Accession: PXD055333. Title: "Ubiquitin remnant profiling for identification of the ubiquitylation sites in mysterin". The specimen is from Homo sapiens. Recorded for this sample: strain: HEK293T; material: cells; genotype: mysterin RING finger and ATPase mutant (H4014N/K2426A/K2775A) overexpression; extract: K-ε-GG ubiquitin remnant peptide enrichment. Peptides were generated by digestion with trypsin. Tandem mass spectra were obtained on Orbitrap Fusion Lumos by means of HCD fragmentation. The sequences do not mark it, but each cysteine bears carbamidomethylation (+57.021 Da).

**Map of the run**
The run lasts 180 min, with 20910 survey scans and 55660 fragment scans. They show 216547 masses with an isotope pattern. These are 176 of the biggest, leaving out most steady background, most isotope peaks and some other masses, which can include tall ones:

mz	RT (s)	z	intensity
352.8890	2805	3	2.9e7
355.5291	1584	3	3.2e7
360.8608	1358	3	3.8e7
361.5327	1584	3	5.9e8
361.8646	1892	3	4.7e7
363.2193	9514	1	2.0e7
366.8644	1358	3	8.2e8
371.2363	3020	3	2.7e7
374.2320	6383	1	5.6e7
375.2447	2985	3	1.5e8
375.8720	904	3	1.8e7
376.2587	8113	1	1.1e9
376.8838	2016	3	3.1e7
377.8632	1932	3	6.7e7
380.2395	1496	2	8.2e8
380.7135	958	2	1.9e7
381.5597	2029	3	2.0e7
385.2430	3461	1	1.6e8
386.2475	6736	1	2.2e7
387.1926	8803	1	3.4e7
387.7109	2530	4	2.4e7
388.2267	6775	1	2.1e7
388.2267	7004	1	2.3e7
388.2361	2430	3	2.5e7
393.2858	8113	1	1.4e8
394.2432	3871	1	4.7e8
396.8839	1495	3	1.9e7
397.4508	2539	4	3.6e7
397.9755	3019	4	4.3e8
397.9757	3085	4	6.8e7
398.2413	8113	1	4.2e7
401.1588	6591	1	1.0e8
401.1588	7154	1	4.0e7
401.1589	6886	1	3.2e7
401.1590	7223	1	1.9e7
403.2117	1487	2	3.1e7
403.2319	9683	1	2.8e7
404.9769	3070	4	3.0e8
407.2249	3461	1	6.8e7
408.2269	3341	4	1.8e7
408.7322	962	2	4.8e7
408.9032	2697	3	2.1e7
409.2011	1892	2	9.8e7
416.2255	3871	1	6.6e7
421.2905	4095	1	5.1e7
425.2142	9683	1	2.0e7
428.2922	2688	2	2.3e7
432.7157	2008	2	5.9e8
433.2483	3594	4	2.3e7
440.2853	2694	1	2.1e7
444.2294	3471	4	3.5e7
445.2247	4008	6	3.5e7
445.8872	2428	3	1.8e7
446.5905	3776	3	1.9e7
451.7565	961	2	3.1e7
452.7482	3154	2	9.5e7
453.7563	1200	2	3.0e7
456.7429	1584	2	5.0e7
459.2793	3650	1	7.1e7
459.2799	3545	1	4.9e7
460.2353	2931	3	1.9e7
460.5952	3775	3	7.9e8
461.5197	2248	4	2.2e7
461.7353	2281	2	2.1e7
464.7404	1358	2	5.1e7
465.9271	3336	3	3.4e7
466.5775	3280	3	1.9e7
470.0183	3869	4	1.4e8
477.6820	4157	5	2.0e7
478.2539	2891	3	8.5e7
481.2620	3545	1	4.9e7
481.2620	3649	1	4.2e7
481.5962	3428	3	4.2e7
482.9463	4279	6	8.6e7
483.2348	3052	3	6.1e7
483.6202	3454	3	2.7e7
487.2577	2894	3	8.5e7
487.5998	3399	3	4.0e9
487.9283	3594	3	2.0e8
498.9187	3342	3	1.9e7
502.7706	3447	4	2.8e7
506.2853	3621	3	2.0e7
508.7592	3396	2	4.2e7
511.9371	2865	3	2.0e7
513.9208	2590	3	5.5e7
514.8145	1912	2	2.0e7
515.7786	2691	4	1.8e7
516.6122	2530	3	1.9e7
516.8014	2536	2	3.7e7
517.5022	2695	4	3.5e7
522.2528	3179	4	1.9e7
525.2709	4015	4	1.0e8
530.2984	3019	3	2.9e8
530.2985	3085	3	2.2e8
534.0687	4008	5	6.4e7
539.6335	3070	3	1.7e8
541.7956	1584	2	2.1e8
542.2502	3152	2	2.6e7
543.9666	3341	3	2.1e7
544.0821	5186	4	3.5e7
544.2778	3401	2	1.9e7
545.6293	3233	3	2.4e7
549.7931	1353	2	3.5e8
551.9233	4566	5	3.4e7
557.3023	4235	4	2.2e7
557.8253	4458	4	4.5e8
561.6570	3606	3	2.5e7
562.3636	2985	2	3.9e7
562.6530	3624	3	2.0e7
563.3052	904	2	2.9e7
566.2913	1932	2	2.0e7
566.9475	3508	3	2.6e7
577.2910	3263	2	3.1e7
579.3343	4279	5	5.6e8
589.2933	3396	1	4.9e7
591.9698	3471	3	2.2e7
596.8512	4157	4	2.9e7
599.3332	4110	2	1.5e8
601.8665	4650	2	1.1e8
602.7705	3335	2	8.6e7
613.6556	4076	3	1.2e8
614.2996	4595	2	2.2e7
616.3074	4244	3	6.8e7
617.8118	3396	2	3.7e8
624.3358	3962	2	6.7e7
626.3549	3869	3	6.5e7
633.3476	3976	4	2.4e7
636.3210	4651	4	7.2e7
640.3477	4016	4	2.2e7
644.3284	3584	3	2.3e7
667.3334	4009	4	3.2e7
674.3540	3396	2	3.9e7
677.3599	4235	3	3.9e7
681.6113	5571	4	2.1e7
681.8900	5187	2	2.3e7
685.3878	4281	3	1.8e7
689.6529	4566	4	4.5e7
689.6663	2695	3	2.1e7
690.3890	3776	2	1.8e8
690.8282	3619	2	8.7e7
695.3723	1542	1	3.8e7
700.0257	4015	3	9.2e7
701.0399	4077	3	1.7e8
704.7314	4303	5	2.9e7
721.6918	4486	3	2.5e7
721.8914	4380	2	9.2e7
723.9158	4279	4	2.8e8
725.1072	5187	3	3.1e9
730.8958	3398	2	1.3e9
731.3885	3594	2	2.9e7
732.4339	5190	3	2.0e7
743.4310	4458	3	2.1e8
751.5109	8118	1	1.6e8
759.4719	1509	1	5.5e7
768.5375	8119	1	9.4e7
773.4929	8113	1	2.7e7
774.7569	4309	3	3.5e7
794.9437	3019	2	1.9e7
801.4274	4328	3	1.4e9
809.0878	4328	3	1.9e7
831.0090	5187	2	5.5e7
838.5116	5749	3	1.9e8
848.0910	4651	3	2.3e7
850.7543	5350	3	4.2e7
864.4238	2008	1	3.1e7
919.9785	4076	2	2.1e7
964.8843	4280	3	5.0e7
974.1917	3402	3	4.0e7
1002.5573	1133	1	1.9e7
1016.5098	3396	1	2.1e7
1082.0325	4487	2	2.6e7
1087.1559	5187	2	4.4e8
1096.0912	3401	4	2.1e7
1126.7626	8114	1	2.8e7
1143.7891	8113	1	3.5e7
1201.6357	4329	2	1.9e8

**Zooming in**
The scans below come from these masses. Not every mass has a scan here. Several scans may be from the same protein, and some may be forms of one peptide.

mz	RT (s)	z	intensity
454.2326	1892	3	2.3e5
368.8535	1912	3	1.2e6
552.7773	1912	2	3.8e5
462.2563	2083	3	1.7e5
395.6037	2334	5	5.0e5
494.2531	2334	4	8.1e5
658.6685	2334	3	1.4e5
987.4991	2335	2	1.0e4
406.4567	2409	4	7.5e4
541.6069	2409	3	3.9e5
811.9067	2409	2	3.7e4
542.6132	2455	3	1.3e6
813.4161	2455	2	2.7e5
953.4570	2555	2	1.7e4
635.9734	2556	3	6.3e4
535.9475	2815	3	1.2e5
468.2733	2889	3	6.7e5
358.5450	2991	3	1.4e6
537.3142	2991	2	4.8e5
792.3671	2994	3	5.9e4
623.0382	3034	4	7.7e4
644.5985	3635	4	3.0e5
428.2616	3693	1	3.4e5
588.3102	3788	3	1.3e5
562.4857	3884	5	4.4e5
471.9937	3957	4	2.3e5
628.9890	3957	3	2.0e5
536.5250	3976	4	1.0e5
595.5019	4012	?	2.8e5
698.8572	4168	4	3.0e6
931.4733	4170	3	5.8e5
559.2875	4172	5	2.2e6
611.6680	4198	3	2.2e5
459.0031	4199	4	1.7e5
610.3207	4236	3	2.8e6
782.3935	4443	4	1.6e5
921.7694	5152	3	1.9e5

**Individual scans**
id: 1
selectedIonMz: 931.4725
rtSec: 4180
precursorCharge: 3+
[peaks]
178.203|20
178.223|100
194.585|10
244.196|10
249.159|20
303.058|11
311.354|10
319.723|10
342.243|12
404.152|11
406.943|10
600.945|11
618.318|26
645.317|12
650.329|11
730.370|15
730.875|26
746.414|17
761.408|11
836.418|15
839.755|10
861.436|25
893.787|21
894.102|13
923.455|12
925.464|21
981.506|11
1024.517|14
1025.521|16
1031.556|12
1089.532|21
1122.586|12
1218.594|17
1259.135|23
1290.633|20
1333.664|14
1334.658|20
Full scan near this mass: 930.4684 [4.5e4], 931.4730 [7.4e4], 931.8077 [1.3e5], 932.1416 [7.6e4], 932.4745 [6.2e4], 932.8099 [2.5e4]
What each peak is:
- 249.159: a2
- 618.318: y6
- 645.317: y12²⁺
- 650.329: b4
- 730.370: y14²⁺
- 730.875: y14²⁺+i
- 746.414: y7
- 836.418: y16²⁺
- 861.436: y8
- 925.464: precursor-H2O³⁺
- 1218.594: y11
- 1333.664: b10
- 1334.658: b10+i
Plausible peptides: {"LYMK[GG]ARPFPDGLAEDIDKGEVSAR": "highly likely, 90%"}

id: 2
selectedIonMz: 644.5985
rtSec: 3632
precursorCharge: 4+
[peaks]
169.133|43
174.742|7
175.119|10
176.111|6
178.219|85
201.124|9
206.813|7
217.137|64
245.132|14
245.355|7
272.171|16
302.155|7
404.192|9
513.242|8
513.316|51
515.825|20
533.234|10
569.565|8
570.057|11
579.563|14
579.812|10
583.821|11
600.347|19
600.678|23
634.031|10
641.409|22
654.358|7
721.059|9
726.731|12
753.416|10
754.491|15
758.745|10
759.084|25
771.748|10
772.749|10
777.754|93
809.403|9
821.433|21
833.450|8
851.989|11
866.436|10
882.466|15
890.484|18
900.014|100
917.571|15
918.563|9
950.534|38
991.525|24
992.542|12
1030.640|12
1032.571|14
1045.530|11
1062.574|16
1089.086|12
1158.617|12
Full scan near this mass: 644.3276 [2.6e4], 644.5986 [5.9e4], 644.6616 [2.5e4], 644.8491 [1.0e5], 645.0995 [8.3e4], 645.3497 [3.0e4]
What each peak is:
- 175.119: y1
- 217.137: a2
- 245.132: b2
- 302.155: b3
- 513.242: b5
- 513.316: y4
- 515.825: y8²⁺
- 600.347: y14³⁺
- 600.678: y14³⁺+i
- 634.031: y15³⁺
- 641.409: y5
- 654.358: PGK[GG]KE internal
- 754.491: y6
- 758.745: y18³⁺
- 759.084: y18³⁺+i
- 777.754: y19³⁺
- 821.433: y20³⁺
- 900.014: y14²⁺
- 950.534: y15²⁺
- 1030.640: y8
- 1089.086: y17²⁺
Plausible peptides: {"IMGPNYTPGK[GG]KEDLYLKPIQR": "about even, 50%", "IMGPNYTPGKK[GG]EDLYLKPIQR": "about even, 45%"}
These differ only in where the modification sits.

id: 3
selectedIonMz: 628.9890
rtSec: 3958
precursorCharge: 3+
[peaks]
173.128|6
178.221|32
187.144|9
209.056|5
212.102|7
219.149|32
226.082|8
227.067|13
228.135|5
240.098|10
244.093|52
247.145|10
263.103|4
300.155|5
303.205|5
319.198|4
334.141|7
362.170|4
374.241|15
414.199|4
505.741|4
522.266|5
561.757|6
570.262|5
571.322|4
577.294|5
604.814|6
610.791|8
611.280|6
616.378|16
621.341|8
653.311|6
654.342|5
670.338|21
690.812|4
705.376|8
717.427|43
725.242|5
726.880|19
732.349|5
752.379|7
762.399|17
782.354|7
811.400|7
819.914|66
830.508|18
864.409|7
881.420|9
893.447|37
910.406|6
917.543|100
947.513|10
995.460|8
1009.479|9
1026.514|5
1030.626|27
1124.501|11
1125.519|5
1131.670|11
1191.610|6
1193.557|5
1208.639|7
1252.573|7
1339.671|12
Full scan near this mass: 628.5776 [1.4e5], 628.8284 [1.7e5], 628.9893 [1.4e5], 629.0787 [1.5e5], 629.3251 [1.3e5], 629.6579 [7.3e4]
What each peak is:
- 219.149: a2
- 247.145: b2
- 300.155: DAI internal
- 319.198: y3
- 334.141: FDA internal
- 362.170: b3
- 604.814: y9²⁺
- 670.338: y10²⁺
- 705.376: y6
- 726.880: y11²⁺
- 762.399: y12²⁺
- 811.400: y13-NH3²⁺
- 819.914: y13²⁺
- 893.447: y14²⁺
- 947.513: y7
- 1191.610: y9-NH3
- 1208.639: y9
- 1339.671: y10
Plausible peptides: {"VFDAIMNFK[GG]KEETAK": "highly likely, 95%", "VFDAIMNFKK[GG]EETAK": "less likely, 5%"}
These differ only in where the modification sits.

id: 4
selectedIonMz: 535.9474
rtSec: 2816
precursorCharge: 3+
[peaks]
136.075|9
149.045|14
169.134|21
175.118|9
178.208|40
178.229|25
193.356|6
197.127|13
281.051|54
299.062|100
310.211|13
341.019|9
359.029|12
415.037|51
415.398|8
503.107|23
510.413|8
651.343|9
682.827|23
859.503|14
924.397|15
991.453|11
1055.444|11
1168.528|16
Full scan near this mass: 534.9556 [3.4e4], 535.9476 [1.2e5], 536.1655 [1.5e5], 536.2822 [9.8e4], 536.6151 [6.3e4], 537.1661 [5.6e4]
What each peak is:
- 175.118: y1
- 682.827: y10²⁺
- 924.397: y6
- 1055.444: y7
- 1168.528: y8
Plausible peptides: {"IKPVLMMNK[GG]M[Oxidation]DR": "about even, 60%", "IKPVLMM[Oxidation]NK[GG]MDR": "less likely, 30%"}
These differ only in where the modification sits.

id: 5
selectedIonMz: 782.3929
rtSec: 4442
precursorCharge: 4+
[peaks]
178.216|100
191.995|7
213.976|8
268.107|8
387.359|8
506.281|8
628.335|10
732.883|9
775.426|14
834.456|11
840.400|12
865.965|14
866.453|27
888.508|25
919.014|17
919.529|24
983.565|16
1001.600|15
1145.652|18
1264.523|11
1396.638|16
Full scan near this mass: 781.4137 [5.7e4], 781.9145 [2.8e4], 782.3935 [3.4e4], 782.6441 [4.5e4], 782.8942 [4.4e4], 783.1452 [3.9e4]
What each peak is:
- 775.426: y7
- 888.508: y8
- 1001.600: y9
- 1396.638: b12
Plausible peptides: {"[Gln->pyro-Glu]-QAALK[GG]SHYADVDPENQNFLLESNLGKK": "about even, 60%", "another sequence or form": "about even, 40%"}

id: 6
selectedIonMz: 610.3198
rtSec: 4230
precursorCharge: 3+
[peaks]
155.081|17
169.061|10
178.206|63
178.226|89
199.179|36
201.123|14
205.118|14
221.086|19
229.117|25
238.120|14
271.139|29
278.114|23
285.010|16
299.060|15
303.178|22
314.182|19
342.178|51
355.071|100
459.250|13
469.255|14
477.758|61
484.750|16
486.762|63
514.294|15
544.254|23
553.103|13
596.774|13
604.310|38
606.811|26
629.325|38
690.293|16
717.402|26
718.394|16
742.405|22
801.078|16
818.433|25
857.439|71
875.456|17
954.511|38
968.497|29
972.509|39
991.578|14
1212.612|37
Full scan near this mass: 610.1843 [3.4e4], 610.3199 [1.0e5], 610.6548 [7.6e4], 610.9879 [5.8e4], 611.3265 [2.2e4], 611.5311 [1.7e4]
What each peak is:
- 155.081: PG internal
- 201.123: TV internal
- 205.118: y2
- 229.117: DL internal
- 314.182: b2
- 342.178: y3
- 477.758: y9-H2O²⁺
- 486.762: y9²⁺
- 514.294: b4
- 604.310: y5
- 629.325: b5
- 717.402: y6
- 742.405: b6
- 818.433: y7
- 857.439: b7
- 875.456: y8
- 954.511: y9-H2O
- 972.509: y9
Plausible peptides: {"AK[GG]TVDLDPGTLYVHSV": "almost certain, 99%"}

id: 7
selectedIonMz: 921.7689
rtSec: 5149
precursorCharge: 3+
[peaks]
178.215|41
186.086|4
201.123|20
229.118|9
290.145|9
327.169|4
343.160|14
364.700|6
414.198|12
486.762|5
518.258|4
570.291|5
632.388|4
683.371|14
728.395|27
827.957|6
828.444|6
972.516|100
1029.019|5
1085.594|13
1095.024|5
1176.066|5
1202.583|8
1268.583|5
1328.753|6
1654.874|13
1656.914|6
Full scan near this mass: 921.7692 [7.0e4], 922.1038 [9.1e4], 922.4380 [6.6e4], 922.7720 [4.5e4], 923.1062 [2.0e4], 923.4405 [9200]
What each peak is:
- 186.086: NA internal
- 201.123: a2
- 229.118: b2
- 290.145: y2
- 343.160: b3
- 364.700: y6²⁺
- 414.198: b4
- 486.762: y8²⁺
- 518.258: y4
- 570.291: PTEK[GG] internal
- 683.371: PTEK[GG]L internal
- 728.395: y6
- 827.957: y13²⁺
- 972.516: y8
- 1085.594: y9
- 1654.874: y13
Plausible peptides: {"DINAYNCEEPTEK[GG]LPFPIIDDR": "highly likely, 90%"}

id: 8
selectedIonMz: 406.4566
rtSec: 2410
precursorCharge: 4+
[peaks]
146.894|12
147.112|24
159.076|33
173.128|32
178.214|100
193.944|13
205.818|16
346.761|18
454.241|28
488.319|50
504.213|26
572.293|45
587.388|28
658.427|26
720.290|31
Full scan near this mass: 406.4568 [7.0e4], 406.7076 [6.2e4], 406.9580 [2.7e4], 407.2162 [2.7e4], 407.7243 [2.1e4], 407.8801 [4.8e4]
What each peak is:
- 147.112: y1
- 488.319: y3
- 504.213: b4
- 587.388: y4
- 658.427: y5
- 720.290: b6
Plausible peptides: {"KMDETDASSAVK[GG]VK": "highly likely, 90%"}

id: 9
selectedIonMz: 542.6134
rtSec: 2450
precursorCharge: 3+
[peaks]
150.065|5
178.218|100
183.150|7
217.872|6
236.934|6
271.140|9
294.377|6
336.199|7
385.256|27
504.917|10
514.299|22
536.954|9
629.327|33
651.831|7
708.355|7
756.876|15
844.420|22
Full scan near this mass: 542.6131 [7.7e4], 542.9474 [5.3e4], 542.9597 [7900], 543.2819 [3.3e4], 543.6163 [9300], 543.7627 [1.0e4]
What each peak is:
- 183.150: a2
- 385.256: y3
- 504.917: y12³⁺
- 514.299: y4
- 629.327: y5
- 708.355: y11²⁺
- 756.876: y12²⁺
- 844.420: y7
Plausible peptides: {"LPNSK[GG]QSQDEPLR": "almost certain, 99%"}

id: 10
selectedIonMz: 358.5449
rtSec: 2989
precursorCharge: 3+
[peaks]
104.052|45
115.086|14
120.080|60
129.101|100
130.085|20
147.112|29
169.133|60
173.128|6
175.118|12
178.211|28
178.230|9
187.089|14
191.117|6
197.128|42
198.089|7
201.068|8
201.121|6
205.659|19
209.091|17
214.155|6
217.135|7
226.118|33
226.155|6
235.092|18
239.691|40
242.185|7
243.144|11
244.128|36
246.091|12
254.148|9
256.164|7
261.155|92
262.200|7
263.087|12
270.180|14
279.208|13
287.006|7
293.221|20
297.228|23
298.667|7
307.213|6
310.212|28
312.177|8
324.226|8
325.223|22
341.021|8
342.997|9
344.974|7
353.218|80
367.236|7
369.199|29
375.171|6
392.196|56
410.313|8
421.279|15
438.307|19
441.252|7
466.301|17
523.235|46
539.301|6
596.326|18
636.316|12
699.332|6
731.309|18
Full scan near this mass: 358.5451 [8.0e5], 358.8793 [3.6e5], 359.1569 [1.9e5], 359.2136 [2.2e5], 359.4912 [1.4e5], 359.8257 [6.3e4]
What each peak is:
- 104.052: Imm-M
- 129.101: y1-H2O
- 130.085: y1-NH3
- 147.112: y1
- 242.185: b2
- 243.144: y2-H2O
- 244.128: y2-NH3
- 261.155: y2
- 310.212: PVL internal
- 325.223: KPV internal
- 375.171: y3-NH3
- 392.196: y3
- 410.313: a4
- 421.279: b4-NH3
- 438.307: b4
- 441.252: PVLM internal
- 523.235: y4
- 636.316: y5
Plausible peptides: {"IKPVLMMNK": "almost certain, 99%"}

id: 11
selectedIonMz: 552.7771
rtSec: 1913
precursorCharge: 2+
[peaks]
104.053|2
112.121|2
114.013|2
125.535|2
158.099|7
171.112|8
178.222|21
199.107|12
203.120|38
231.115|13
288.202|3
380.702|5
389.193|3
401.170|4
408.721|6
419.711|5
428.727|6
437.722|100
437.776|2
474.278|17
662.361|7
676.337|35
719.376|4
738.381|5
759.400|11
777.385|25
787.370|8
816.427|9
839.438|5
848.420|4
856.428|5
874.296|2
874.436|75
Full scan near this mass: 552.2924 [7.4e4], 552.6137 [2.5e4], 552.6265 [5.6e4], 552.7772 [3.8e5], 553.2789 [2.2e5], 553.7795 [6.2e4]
What each peak is:
- 104.053: Imm-M
- 171.112: PT-CO internal
- 199.107: PT internal
- 203.120: a2
- 231.115: b2
- 389.193: y6²⁺
- 401.170: PTSD internal
- 437.722: y7²⁺
- 474.278: y3
- 676.337: y5
- 777.385: y6
- 856.428: y7-H2O
- 874.436: y7
Plausible peptides: {"MVPTSDK[GG]GR": "almost certain, 99%"}

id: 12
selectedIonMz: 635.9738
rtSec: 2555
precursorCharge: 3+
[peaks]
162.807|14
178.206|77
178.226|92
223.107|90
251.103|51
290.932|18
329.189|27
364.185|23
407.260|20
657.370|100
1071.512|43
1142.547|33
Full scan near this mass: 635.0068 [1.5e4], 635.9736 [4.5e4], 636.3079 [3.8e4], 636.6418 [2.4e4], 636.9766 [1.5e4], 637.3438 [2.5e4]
What each peak is:
- 223.107: a2
- 251.103: b2
- 329.189: y5²⁺
- 364.185: b3
- 657.370: y5
- 1071.512: y11
- 1142.547: y12
Plausible peptides: {"SYLSGGAGAAGGGGADPGNK[GG]K": "highly likely, 85%", "another sequence or form": "less likely, 15%"}

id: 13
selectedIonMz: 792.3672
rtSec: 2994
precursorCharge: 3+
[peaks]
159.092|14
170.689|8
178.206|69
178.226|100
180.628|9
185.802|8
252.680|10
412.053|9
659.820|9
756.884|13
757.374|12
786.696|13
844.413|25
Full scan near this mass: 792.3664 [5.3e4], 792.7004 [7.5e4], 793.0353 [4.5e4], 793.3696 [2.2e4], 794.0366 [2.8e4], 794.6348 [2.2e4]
What each peak is:
- 159.092: Imm-W
- 756.884: y12²⁺
- 757.374: y6
- 786.696: precursor-NH3³⁺
- 844.413: y7
Plausible peptides: {"WCDCKLPNSK[GG]QSQDEPLR": "about even, 55%", "WCDCK[GG]LPNSKQSQDEPLR": "less likely, 5%", "another sequence or form": "about even, 40%"}
These differ only in where the modification sits.

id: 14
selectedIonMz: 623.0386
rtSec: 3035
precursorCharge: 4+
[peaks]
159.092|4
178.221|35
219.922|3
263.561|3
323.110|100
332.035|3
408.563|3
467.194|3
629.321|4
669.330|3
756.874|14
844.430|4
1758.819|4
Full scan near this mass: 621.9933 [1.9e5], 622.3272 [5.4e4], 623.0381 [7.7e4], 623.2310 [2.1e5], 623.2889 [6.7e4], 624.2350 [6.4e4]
What each peak is:
- 159.092: Imm-W
- 629.321: y5
- 756.874: y12²⁺
- 844.430: y7
Plausible peptides: {"WCDCK[GG]LPNSK[GG]QSQDEPLR": "less likely, 35%", "another sequence or form": "more likely than not, 65%"}

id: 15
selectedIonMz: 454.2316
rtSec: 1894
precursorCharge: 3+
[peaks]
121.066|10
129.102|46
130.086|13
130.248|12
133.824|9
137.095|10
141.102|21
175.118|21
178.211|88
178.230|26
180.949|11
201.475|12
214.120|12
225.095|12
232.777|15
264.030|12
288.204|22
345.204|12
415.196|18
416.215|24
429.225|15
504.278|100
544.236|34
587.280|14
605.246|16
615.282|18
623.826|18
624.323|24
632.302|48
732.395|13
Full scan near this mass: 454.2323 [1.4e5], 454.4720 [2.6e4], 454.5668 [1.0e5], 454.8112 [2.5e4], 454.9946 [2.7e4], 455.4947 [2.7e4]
What each peak is:
- 175.118: y1
- 288.204: y2
- 415.196: b3
- 504.278: y4
- 544.236: b4
- 587.280: a5
- 615.282: b5
Plausible peptides: {"REEEAK[GG]SELR": "almost certain, 99%"}

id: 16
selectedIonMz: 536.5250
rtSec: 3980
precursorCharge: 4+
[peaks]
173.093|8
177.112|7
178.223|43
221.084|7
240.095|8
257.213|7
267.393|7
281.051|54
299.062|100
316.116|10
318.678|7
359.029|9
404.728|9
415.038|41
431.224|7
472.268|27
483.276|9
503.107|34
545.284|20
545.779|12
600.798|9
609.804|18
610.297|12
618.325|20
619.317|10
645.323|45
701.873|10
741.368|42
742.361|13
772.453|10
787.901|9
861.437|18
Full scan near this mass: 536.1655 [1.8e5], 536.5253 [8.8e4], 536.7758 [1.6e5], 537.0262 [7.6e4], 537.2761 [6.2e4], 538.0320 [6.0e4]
Compared with scan 1, this peptide measures about 649.32 Da lighter. Recurring here: scan 1's y6, y8 and y12²⁺.
What each peak is:
- 316.116: AED internal
- 431.224: y8²⁺
- 472.268: b4
- 545.284: y10²⁺
- 600.798: y11-H2O²⁺
- 609.804: y11²⁺
- 618.325: y6
- 645.323: y12²⁺
- 701.873: y13²⁺
- 741.368: b7
- 787.901: y15²⁺
- 861.437: y8
Plausible peptides: {"ARPFPDGLAEDIDKGEVSAR": "highly likely, 90%"}

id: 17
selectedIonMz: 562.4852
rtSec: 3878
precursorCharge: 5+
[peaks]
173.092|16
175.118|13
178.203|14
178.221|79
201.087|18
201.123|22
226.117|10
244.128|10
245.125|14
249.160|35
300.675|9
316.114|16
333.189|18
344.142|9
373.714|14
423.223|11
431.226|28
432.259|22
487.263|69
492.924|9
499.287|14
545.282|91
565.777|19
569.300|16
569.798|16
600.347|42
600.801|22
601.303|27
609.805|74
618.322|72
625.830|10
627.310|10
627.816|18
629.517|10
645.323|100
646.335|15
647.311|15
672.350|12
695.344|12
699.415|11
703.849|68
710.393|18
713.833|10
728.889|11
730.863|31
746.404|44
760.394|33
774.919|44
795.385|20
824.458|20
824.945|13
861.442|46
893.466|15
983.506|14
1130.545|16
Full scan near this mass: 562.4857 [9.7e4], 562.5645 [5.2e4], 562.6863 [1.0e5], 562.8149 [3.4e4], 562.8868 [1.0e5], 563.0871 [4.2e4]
Relative to scan 1, the neutral mass is about 15.99 Da heavier. Shared peaks include scan 1's y6, y8 and y12²⁺.
What each peak is:
- 173.092: AE-CO internal
- 175.118: y1
- 201.087: AE internal
- 244.128: DK internal
- 249.160: a2
- 316.114: AED internal
- 333.189: y3
- 373.714: y7²⁺
- 431.226: y8²⁺
- 432.259: y4
- 545.282: y10²⁺
- 569.300: b8²⁺
- 569.798: b8²⁺+i
- 600.801: y11-H2O²⁺
- 601.303: y11-H2O²⁺+i
- 609.805: y11²⁺
- 618.322: y6
- 645.323: y12²⁺
- 695.344: b11-NH3²⁺
- 703.849: b11²⁺
- 760.394: b12²⁺
- 861.442: y8
- 893.466: b6
Plausible peptides: {"LYM[Oxidation]K[GG]ARPFPDGLAEDIDKGEVSAR": "almost certain, 99%"}

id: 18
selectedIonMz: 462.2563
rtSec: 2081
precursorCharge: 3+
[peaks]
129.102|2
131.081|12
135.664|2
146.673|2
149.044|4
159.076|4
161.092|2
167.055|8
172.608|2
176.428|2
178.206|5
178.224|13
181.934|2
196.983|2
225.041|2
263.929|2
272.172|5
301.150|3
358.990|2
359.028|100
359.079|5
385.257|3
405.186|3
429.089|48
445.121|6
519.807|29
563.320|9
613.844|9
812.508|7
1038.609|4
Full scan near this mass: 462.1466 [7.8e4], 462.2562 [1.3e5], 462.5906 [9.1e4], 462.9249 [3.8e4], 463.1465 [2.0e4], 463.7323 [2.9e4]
What each peak is:
- 131.081: a2
- 159.076: b2
- 272.172: y2
- 385.257: y3
- 519.807: y8²⁺
- 563.320: y9²⁺
- 613.844: y10²⁺
- 812.508: y6
- 1038.609: y8
Plausible peptides: {"SATSPEGK[GG]KLPR": "about even, 55%", "SATSPEGKK[GG]LPR": "about even, 40%"}
These differ only in where the modification sits.

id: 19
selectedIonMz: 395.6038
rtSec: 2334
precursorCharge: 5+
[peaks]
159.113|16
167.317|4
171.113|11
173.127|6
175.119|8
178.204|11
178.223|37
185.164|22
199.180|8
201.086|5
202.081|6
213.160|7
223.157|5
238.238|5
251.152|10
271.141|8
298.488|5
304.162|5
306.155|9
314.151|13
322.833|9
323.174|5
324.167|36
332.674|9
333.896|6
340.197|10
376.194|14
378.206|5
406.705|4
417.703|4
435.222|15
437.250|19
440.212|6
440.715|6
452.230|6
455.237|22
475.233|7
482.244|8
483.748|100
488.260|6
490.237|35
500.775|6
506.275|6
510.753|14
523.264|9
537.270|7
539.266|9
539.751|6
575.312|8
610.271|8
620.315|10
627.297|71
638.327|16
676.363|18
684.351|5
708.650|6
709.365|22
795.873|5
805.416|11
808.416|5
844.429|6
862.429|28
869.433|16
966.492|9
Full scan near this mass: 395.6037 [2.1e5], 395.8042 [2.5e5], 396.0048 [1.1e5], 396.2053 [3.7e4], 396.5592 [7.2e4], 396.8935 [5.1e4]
What each peak is:
- 171.113: b2
- 175.119: y1
- 201.086: AE internal
- 202.081: SN internal
- 223.157: HI-CO internal
- 251.152: HI internal
- 306.155: SVH-H2O internal
- 314.151: y5²⁺
- 322.833: y7³⁺
- 324.167: SVH internal
- 340.197: PK[GG] internal
- 376.194: y3
- 435.222: y6²⁺
- 437.250: ISVH internal
- 475.233: y7-NH3²⁺
- 483.748: y7²⁺
- 490.237: y4
- 539.266: y8-H2O²⁺
- 539.751: y8-NH3²⁺
- 610.271: y5-NH3
- 627.297: y5
- 869.433: y6
- 966.492: y7
Plausible peptides: {"GISVHISNAEPK[GG]HNSNR": "almost certain, 99%"}

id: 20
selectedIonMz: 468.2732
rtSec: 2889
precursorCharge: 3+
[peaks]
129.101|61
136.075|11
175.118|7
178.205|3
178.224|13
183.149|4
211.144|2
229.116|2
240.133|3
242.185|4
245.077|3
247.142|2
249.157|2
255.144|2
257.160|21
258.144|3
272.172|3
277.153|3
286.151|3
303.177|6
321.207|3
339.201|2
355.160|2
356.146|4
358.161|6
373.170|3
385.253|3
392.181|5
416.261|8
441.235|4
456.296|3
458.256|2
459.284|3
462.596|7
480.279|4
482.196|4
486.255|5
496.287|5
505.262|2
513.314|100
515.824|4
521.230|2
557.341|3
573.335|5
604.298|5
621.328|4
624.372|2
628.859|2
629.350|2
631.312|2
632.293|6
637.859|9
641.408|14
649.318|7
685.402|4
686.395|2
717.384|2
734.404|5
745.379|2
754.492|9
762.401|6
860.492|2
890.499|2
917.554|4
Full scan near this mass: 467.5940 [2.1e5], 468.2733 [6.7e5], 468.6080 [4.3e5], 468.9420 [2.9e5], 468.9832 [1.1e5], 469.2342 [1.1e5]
What each peak is:
- 136.075: Imm-Y
- 175.118: y1
- 183.149: PI-CO internal
- 211.144: PI internal
- 229.116: DL internal
- 240.133: b2-H2O
- 242.185: LK internal
- 245.077: ED internal
- 257.160: y4²⁺
- 258.144: b2
- 277.153: LY internal
- 286.151: y2-NH3
- 303.177: y2
- 321.207: y5²⁺
- 339.201: PIQ internal
- 355.160: b3-H2O
- 356.146: b3-NH3
- 358.161: EDL internal
- 373.170: b3
- 392.181: DLY internal
- 416.261: y3
- 458.256: a4
- 459.284: y7²⁺
- 462.596: precursor-NH3³⁺
- 486.255: b4
- 496.287: y4-NH3
- 505.262: DLYL internal
- 513.314: y4
- 515.824: y8²⁺
- 573.335: y9²⁺
- 621.328: a5
- 628.859: y10-H2O²⁺
- 629.350: y10-NH3²⁺
- 631.312: b5-H2O
- 632.293: b5-NH3
- 637.859: y10²⁺
- 641.408: y5
- 649.318: b5
- 734.404: a6
- 745.379: b6-NH3
- 754.492: y6
- 762.401: b6
- 890.499: b7
- 917.554: y7
Plausible peptides: {"KEDLYLKPIQR": "almost certain, 99%"}

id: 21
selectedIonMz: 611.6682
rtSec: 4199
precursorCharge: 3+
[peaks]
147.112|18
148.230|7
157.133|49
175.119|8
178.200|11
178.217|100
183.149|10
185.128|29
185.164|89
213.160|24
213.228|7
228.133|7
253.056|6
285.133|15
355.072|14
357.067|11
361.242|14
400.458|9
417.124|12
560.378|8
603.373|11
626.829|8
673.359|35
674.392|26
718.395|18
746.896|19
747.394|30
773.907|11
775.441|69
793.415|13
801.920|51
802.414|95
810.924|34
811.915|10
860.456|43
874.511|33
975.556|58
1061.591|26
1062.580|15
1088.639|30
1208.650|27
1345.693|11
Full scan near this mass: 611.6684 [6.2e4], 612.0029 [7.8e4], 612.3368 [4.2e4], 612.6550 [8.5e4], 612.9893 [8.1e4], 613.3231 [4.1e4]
What each peak is:
- 147.112: y1
- 185.164: a2
- 213.160: b2
- 228.133: VQ internal
- 285.133: FH internal
- 361.242: y3
- 603.373: y5
- 673.359: y10²⁺
- 718.395: y6
- 746.896: y11²⁺
- 747.394: y11²⁺+i
- 801.920: y12-H2O²⁺
- 802.414: y12-NH3²⁺
- 810.924: y12²⁺
- 860.456: y13²⁺
- 1061.591: y8
- 1208.650: y9
- 1345.693: y10
Plausible peptides: {"LVQFHFTK[GG]DLETLK": "almost certain, 99%"}

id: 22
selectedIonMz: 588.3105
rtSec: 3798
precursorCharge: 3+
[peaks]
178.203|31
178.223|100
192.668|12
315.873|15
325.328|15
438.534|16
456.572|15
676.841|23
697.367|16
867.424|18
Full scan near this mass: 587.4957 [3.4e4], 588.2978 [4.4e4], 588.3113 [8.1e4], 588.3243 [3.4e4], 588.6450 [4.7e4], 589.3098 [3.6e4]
What each peak is:
- 676.841: y12²⁺
- 867.424: y7
Plausible peptides: {"LPTVPLSGMYNK[GG]SGGK": "about even, 50%", "LPTVPLSGMYNKSGGK[GG]": "less likely, 5%", "another sequence or form": "about even, 45%"}
These differ only in where the modification sits.

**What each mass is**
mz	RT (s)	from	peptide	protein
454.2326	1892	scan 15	REEEAK[GG]SELR	EIF2B4
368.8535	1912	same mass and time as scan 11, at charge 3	MVPTSDK[GG]GR	EEF2
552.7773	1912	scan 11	MVPTSDK[GG]GR	EEF2
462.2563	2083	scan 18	SATSPEGK[GG]KLPR (site uncertain)	EEF2
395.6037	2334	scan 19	GISVHISNAEPK[GG]HNSNR	TARDBP
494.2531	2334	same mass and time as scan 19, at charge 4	GISVHISNAEPK[GG]HNSNR	TARDBP
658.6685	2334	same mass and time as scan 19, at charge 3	GISVHISNAEPK[GG]HNSNR	TARDBP
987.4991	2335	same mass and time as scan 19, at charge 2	GISVHISNAEPK[GG]HNSNR	TARDBP
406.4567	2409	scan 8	KMDETDASSAVK[GG]VK	TARDBP
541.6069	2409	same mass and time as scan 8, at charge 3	KMDETDASSAVK[GG]VK	TARDBP
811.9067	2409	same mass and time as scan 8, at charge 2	KMDETDASSAVK[GG]VK	TARDBP
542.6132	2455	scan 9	LPNSK[GG]QSQDEPLR	TARDBP
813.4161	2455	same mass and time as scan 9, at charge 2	LPNSK[GG]QSQDEPLR	TARDBP
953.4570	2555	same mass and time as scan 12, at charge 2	SYLSGGAGAAGGGGADPGNK[GG]K	YY1
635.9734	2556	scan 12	SYLSGGAGAAGGGGADPGNK[GG]K	YY1
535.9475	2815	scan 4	IKPVLMMNK[GG]M[Oxidation]DR (site uncertain)	EEF2
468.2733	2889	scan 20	KEDLYLKPIQR	EEF2
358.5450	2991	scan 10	IKPVLMMNK	EEF2
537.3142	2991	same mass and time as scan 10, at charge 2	IKPVLMMNK	EEF2
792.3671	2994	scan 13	WCDCKLPNSK[GG]QSQDEPLR (uncertain)	TARDBP, if the peptide is right
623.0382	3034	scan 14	WCDCK[GG]LPNSK[GG]QSQDEPLR (only a guess)	TARDBP, if the peptide is right
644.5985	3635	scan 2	IMGPNYTPGK[GG]KEDLYLKPIQR (site uncertain)	EEF2
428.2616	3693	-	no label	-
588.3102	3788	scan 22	LPTVPLSGMYNK[GG]SGGK (uncertain)	UBFD1, if the peptide is right
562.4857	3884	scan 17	LYM[Oxidation]K[GG]ARPFPDGLAEDIDKGEVSAR	EEF2
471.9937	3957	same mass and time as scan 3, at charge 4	VFDAIMNFK[GG]KEETAK (site uncertain)	EEF2
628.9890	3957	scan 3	VFDAIMNFK[GG]KEETAK (site uncertain)	EEF2
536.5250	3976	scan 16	ARPFPDGLAEDIDKGEVSAR	EEF2
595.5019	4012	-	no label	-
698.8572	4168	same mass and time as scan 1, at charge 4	LYMK[GG]ARPFPDGLAEDIDKGEVSAR	EEF2
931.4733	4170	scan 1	LYMK[GG]ARPFPDGLAEDIDKGEVSAR	EEF2
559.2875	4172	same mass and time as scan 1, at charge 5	LYMK[GG]ARPFPDGLAEDIDKGEVSAR	EEF2
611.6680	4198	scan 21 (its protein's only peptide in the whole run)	LVQFHFTK[GG]DLETLK	PTOV1 (rests on one peptide)
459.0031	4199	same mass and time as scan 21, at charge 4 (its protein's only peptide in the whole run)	LVQFHFTK[GG]DLETLK	PTOV1 (rests on one peptide)
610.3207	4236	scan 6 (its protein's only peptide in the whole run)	AK[GG]TVDLDPGTLYVHSV	SLC7A3 (rests on one peptide)
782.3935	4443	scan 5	[Gln->pyro-Glu]-QAALK[GG]SHYADVDPENQNFLLESNLGKK (uncertain)	SLC38A2, if the peptide is right
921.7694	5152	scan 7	DINAYNCEEPTEK[GG]LPFPIIDDR	PRDX6

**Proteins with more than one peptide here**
- Scans 1, 2, 3, 4, 10, 11, 16, 17, 18 and 20: 9 peptides of Elongation factor 2 (EEF2, P13639). These scans cover residues 151-162, 276-287, 300-314, 401-409, 429-449 and 602-625 of its 858 residues.
- Scans 8, 9 and 19: 3 peptides of TAR DNA-binding protein 43 (TARDBP, Q13148). These scans cover residues 84-97, 177-189 and 252-268 of its 414 residues. Scans 13 and 14 may belong here too.